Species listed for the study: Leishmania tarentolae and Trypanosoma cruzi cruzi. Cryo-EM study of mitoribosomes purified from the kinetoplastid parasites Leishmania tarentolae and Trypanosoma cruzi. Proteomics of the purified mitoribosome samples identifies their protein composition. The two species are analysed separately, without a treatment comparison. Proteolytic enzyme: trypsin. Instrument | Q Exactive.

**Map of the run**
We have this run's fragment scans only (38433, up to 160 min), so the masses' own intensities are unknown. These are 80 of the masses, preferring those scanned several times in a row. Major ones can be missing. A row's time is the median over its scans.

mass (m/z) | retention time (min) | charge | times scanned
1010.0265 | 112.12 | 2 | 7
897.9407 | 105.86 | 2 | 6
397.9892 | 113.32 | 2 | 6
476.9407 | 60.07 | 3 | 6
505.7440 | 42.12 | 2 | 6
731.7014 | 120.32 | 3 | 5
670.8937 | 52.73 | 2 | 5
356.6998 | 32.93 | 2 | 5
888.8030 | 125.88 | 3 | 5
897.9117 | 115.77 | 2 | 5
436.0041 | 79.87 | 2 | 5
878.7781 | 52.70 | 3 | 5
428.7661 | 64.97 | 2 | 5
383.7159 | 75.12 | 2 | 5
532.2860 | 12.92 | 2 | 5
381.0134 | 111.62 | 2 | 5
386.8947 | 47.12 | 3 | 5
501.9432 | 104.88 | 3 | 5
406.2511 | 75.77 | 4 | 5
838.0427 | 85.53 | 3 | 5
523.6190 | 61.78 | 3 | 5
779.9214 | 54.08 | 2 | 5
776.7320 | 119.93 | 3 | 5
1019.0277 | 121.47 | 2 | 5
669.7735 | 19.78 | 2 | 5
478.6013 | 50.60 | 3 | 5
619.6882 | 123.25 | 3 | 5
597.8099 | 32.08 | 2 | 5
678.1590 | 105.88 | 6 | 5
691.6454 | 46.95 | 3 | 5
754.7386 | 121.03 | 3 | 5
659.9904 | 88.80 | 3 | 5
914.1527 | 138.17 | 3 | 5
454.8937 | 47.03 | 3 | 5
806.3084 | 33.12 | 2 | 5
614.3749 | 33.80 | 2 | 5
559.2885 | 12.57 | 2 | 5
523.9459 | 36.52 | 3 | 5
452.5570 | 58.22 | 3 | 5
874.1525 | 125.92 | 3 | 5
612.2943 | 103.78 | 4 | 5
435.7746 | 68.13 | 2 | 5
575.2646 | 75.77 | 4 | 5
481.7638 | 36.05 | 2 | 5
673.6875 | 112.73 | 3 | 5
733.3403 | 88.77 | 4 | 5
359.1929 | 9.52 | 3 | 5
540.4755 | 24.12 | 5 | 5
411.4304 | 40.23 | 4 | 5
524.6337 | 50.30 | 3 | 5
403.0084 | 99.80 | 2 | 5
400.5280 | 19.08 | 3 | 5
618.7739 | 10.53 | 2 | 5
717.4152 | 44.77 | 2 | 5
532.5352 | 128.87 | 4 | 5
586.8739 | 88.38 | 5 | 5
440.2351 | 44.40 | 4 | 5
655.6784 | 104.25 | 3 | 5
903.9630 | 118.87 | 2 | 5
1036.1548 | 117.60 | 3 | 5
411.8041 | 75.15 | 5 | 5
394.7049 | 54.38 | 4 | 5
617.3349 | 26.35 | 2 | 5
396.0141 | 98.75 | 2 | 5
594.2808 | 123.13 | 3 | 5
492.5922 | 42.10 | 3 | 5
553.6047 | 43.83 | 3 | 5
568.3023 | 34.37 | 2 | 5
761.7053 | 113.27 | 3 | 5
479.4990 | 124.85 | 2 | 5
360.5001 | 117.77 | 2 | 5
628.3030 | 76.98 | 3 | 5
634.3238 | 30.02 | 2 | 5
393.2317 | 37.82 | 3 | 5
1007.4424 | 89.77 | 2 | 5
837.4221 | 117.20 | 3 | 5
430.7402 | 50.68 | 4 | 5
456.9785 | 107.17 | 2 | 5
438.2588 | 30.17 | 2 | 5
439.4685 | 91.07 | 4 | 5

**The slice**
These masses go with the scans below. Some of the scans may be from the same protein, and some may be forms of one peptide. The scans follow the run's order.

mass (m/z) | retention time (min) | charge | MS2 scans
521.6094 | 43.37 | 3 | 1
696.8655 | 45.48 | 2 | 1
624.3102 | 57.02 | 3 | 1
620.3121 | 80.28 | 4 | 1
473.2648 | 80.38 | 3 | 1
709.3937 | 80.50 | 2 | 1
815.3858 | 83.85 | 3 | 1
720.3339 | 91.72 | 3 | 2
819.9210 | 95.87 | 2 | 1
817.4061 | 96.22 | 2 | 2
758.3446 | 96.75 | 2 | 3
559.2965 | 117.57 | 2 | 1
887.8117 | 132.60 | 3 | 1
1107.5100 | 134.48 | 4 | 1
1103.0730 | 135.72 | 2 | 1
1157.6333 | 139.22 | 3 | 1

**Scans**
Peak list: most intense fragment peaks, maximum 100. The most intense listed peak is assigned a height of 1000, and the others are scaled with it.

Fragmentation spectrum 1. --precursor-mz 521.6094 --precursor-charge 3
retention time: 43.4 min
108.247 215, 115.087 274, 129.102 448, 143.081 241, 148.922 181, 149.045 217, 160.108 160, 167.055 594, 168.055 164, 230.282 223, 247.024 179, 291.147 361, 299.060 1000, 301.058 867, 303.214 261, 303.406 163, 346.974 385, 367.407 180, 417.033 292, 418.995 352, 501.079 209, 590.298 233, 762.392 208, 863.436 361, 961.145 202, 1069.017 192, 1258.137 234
Peak identities: 303.214: y2, 762.392: y6, 863.436: y7, 590.298: y10++, 143.081: b2, 115.087: a2
Putative peptide: AAQLGMKTAC(+57.02)VEKR 90%

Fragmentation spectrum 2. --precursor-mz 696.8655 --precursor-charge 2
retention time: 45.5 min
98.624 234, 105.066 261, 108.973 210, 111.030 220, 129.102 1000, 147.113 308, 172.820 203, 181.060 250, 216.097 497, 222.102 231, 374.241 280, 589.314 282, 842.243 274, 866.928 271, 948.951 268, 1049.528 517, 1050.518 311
Peak identities: 147.113: y1, 374.241: y3, 1049.528: y10, 589.314: y11++, 216.097: b2, 129.102: y1-H2O
Putative peptide: SQKGQNAASFNIK 90%

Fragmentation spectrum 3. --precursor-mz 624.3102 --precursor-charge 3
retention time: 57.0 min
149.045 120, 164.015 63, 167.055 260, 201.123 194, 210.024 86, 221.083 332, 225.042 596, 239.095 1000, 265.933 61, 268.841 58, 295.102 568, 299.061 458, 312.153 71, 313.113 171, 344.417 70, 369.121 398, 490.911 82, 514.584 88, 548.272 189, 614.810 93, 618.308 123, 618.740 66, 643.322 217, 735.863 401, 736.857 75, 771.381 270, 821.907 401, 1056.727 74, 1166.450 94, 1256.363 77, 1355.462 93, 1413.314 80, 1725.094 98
Peak identities: 614.810: y10++, 643.322: y11++, 735.863: y13++, 771.381: y14++, 821.907: y15++, 548.272: y15+++, 312.153: b3-H2O, 201.123: a2, 618.308: parent-H2O+++
Putative peptide: EVTAGQGHDFAQVRAER 90%

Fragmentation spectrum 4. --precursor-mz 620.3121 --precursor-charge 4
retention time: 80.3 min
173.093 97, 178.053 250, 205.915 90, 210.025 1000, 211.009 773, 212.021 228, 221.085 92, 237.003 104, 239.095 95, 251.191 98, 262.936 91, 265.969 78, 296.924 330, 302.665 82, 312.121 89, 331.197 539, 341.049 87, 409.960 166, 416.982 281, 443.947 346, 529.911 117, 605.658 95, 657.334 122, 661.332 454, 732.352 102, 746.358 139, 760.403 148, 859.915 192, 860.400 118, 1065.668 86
Peak identities: 331.197: y3, 302.665: y5++, 661.332: y6, 760.403: y7, 173.093: b2, 746.358: b14++, 859.915: b16++, 657.334: b13-H2O++
Putative peptide: TAC(+57.02)VEKRGTLGGTC(+57.02)LNVGC(+57.02)IPSK 90%

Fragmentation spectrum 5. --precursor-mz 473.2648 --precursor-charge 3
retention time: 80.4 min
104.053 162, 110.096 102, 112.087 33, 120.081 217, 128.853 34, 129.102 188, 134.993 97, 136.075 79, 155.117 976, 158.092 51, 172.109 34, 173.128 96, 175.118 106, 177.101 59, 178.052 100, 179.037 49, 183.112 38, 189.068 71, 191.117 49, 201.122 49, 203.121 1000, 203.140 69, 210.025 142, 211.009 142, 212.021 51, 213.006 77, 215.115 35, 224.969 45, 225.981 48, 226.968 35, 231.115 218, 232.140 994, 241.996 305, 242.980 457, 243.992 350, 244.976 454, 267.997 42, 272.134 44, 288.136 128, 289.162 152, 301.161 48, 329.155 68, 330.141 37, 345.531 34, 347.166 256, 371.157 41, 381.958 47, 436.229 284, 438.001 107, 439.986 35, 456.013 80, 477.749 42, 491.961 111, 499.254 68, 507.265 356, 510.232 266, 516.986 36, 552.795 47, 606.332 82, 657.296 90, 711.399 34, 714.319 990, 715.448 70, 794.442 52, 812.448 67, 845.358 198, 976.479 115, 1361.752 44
Peak identities: 175.118: y1, 232.140: y2, 289.162: y3, 436.229: y4, 507.265: y5, 606.332: y6, 976.479: y10, 552.795: y11++, 201.122: b2, 711.399: b7, 812.448: b8, 158.092: y1-NH3, 215.115: y2-NH3, 272.134: y3-NH3, 183.112: b2-H2O, 794.442: b8-H2O, 173.128: a2, 371.157: int. PDGT, 112.087: immonium R-NH3, 120.081: immonium F
Putative peptide: VTIKPDGTVAFGGR 99%

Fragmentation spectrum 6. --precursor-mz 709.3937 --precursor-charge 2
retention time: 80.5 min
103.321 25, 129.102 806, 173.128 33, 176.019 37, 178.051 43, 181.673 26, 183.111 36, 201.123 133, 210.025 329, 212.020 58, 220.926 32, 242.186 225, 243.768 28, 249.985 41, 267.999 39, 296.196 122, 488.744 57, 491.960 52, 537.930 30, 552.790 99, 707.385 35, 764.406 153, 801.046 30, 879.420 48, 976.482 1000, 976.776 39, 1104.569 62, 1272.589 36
The same neutral mass as scan 5, at another charge and at about the same time. Shared peaks include that scan's b2, y10 and y11++.
Peak identities: 707.385: y7, 764.406: y8, 879.420: y9, 976.482: y10, 488.744: y10++, 1104.569: y11, 552.790: y11++, 201.123: b2, 183.111: b2-H2O, 296.196: b3-H2O, 173.128: a2, 242.186: int. IK
Putative peptide: VTIKPDGTVAFGGR 90%

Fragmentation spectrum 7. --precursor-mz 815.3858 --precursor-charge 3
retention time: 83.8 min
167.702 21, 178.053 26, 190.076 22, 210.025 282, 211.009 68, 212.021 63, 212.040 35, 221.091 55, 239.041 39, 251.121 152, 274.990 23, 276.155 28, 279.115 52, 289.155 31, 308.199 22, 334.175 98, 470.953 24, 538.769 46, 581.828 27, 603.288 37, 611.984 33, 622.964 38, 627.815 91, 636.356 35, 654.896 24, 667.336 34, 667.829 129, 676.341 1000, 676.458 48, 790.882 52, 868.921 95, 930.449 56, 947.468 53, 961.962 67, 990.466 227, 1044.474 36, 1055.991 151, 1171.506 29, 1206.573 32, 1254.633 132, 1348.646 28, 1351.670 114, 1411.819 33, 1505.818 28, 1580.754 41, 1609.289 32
Peak identities: 947.468: y7, 1348.646: y11, 1580.754: y13, 790.882: y13++, 868.921: y15++, 961.962: y17++, 990.466: y18++, 1055.991: y19++, 221.091: b2, 334.175: b3, 930.449: y7-NH3
Putative peptide: YGLMGGEGVTMDSAKMQQQKER 90%

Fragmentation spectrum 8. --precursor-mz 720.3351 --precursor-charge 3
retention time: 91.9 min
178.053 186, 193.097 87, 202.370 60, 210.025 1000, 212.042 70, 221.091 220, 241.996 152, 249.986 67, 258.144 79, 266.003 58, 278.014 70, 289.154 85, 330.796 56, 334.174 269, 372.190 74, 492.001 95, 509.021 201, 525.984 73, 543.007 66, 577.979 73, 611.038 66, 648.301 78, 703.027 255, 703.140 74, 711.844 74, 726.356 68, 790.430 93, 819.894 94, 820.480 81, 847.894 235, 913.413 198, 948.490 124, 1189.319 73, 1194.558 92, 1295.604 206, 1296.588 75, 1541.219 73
Relative to scan 7, the neutral mass is about 285.15 Da lighter. Shared peaks include that scan's b2 and b3. Shifted by that mass, divided by the ion's charge: that scan's y13 to 1295.604 (y11 here), y13++ to 648.301 (y11++ here), y15++ to 726.356 (y13++ here), y18++ to 847.894 (y16++ here), y19++ to 913.413 (y17++ here).
Peak identities: 948.490: y8, 1194.558: y10, 1295.604: y11, 648.301: y11++, 726.356: y13++, 847.894: y16++, 913.413: y17++, 221.091: b2, 334.174: b3, 258.144: y2-NH3, 193.097: a2
Putative peptide: YGLMGGEGVTMDSAKMQQQK 90%

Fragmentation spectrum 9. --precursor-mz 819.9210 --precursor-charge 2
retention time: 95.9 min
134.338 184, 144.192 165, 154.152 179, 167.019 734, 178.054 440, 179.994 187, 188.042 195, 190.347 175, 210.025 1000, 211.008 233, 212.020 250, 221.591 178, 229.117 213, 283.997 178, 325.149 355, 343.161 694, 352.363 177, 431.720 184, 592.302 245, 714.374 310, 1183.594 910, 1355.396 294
Peak identities: 714.374: y6, 1183.594: y11, 592.302: y11++, 229.117: b2, 343.161: b3, 325.149: b3-H2O
Putative peptide: EVNIPGDSLPDVQQK 90%

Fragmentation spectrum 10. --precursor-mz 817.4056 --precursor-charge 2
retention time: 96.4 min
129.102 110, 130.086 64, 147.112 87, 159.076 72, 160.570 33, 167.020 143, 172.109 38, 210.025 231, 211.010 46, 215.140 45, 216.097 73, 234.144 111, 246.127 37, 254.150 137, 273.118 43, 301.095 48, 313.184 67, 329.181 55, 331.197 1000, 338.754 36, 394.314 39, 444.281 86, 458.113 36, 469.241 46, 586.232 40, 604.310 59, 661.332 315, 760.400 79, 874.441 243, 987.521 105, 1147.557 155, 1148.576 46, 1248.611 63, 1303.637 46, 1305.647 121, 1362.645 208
Relative to scan 4, the neutral mass is about 844.42 Da lighter. Recurring here: that scan's y3, y6 and y7.
Peak identities: 147.112: y1, 234.144: y2, 331.197: y3, 444.281: y4, 604.310: y5, 661.332: y6, 760.400: y7, 874.441: y8, 987.521: y9, 1147.557: y10, 1248.611: y11, 1362.645: y13, 159.076: b2, 329.181: b4, 129.102: y1-H2O, 130.086: y1-NH3, 313.184: y3-H2O, 254.150: b3-H2O, 469.241: b6-H2O, 215.140: int. TL, 216.097: int. GGT
Putative peptide: GTLGGTC(+57.02)LNVGC(+57.02)IPSK 99%

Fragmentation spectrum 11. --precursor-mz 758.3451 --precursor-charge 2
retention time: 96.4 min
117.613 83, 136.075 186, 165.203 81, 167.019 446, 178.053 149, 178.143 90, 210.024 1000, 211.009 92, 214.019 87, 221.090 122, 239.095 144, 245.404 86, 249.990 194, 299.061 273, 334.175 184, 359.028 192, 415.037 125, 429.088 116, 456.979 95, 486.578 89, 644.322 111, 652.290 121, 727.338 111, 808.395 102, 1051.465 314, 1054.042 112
Against scan 8, the neutral mass is about 643.31 Da lighter. The peaks in common include scan 8's b2 and b3. Moved by the same mass: that scan's y11 to 652.290 (y6 here).
Peak identities: 652.290: y6, 808.395: y8, 1051.465: y11, 221.090: b2, 334.175: b3, 136.075: immonium Y
Putative peptide: YGLMGGEGVTMDSAK 90%

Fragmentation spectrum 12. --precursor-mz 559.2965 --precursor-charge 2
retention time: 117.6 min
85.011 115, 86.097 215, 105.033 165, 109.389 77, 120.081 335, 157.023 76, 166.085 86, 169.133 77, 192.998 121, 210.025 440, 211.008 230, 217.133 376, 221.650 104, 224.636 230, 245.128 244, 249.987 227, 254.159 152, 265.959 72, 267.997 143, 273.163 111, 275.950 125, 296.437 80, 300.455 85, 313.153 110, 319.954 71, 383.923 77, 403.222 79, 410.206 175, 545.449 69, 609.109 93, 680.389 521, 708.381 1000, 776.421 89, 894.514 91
Peak identities: 166.085: y1, 313.153: y2, 410.206: y3, 254.159: b2, 224.636: b4++, 273.163: b5++, 708.381: b6, 403.222: b7++, 680.389: a6, 120.081: immonium F
Putative peptide: RPPPPYPFF 99%

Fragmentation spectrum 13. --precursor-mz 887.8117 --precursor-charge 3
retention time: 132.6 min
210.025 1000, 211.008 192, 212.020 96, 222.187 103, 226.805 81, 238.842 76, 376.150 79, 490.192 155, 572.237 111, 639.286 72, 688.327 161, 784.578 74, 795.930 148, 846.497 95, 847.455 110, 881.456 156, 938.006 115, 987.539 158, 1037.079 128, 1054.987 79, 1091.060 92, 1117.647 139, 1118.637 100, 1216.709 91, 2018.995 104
Peak identities: 846.497: y8, 1117.647: y11, 1216.709: y12, 795.930: y16++, 881.456: y19++, 938.006: y20++, 987.539: y21++, 1037.079: y22++, 490.192: b4, 688.327: b6, 572.237: b5-NH3, 376.150: int. PYD
Putative peptide: NPYDVVVIGGGPGGYVASIKAAQLGMK 90%

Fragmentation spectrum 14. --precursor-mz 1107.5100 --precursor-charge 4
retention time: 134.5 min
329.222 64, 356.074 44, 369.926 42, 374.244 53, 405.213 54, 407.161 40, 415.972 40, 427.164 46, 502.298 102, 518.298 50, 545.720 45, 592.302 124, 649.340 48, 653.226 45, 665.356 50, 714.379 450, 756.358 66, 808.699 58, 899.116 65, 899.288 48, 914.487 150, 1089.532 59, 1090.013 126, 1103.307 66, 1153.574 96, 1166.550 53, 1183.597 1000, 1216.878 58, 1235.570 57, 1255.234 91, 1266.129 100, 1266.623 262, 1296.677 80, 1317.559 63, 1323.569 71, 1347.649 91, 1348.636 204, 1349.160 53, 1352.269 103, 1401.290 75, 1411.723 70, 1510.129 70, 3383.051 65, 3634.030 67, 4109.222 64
Compared with scan 9, the neutral mass is about 2788.18 Da heavier. The peaks in common include that scan's y6, y11 and y11++.
Peak identities: 502.298: y4, 714.379: y6, 914.487: y8, 1183.597: y11, 592.302: y11++, 1296.677: y12, 1266.129: y24++, 1347.649: y25++, 374.244: b3, 518.298: b5, 405.213: int. LFSG, 1266.623: y24++ isotope
Putative peptide: LLFSGFDDDDMAC(+57.02)FVYPEHASDAGKEVNIPGDSLPDVQQK 90%

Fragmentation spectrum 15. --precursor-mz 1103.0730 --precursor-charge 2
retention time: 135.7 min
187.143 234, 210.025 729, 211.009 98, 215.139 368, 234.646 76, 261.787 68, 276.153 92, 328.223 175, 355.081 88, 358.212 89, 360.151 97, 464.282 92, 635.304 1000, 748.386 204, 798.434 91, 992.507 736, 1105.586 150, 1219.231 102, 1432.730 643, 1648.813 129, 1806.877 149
Peak identities: 276.153: y2, 635.304: y5, 748.386: y6, 992.507: y8, 1105.586: y9, 1432.730: y12, 1648.813: y14, 1806.877: y16, 215.139: b2, 328.223: b3, 187.143: a2, 358.212: int. LPF
Putative peptide: TIIATGSEPTELPFLPFDEK 99%

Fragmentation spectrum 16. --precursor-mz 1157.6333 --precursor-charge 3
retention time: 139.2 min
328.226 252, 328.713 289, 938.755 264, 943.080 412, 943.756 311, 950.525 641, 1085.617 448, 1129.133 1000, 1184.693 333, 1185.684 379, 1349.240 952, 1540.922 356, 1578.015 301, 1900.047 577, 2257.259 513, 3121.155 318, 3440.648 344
Peak identities: 1085.617: y11, 1184.693: y12, 1540.922: y15, 1900.047: y18, 950.525: y18++, 2257.259: y21, 1129.133: y21++, 1185.684: y22++, 1349.240: y25++, 328.226: b3
Putative peptide: TIIATGSEPTELPFLPFDEKVVLSSTGALALPR with an M+1 precursor 90%

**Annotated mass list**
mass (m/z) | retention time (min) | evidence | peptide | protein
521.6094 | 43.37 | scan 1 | AAQLGMKTAC(+57.02)VEKR | Dihydrolipoyl dehydrogenase (A0A7J6Y8L3)
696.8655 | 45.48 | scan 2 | SQKGQNAASFNIK | Translation elongation factor KOW-like domain-containing protein (A0A2V2XAN8)
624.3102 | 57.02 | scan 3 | EVTAGQGHDFAQVRAER | Translation elongation factor KOW-like domain-containing protein (A0A2V2XAN8)
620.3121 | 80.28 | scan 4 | TAC(+57.02)VEKRGTLGGTC(+57.02)LNVGC(+57.02)IPSK | Dihydrolipoyl dehydrogenase (A0A7J6Y8L3)
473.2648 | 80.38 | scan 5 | VTIKPDGTVAFGGR | Translation elongation factor KOW-like domain-containing protein (A0A2V2XAN8)
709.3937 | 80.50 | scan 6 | VTIKPDGTVAFGGR | Translation elongation factor KOW-like domain-containing protein (A0A2V2XAN8)
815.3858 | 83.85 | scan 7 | YGLMGGEGVTMDSAKMQQQKER | Dihydrolipoyl dehydrogenase (A0A7J6Y8L3)
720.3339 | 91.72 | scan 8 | YGLMGGEGVTMDSAKMQQQK | Dihydrolipoyl dehydrogenase (A0A7J6Y8L3)
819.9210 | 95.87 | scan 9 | EVNIPGDSLPDVQQK | Translation elongation factor KOW-like domain-containing protein (A0A2V2XAN8)
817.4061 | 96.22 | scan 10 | GTLGGTC(+57.02)LNVGC(+57.02)IPSK | Dihydrolipoyl dehydrogenase (A0A7J6Y8L3)
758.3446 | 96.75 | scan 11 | YGLMGGEGVTMDSAK | Dihydrolipoyl dehydrogenase (A0A7J6Y8L3)
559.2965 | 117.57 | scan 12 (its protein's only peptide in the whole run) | RPPPPYPFF | Uncharacterized protein (A0A2V2X4T4) (rests on one peptide)
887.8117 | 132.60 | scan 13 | NPYDVVVIGGGPGGYVASIKAAQLGMK | Dihydrolipoyl dehydrogenase (A0A7J6Y8L3)
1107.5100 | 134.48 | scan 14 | LLFSGFDDDDMAC(+57.02)FVYPEHASDAGKEVNIPGDSLPDVQQK | Translation elongation factor KOW-like domain-containing protein (A0A2V2XAN8)
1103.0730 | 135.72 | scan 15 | TIIATGSEPTELPFLPFDEK | Dihydrolipoyl dehydrogenase (A0A7J6Y8L3)
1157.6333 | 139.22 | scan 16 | TIIATGSEPTELPFLPFDEKVVLSSTGALALPR with an M+1 precursor | Dihydrolipoyl dehydrogenase (A0A7J6Y8L3)

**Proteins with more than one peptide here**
- Scans 1, 4, 7, 8, 10, 11, 13, 15 and 16: 9 peptides of Dihydrolipoyl dehydrogenase (ECC02_003979, A0A7J6Y8L3, Trypanosoma cruzi). These scans cover residues 114-163, 182-203 and 253-285 of its 581 residues.
- Scans 2, 3, 5, 6, 9 and 14: 5 peptides of Translation elongation factor KOW-like domain-containing protein (C3747_20g85, A0A2V2XAN8, Trypanosoma cruzi). These scans cover residues 62-74, 85-101, 104-143 and 218-231 of its 233 residues.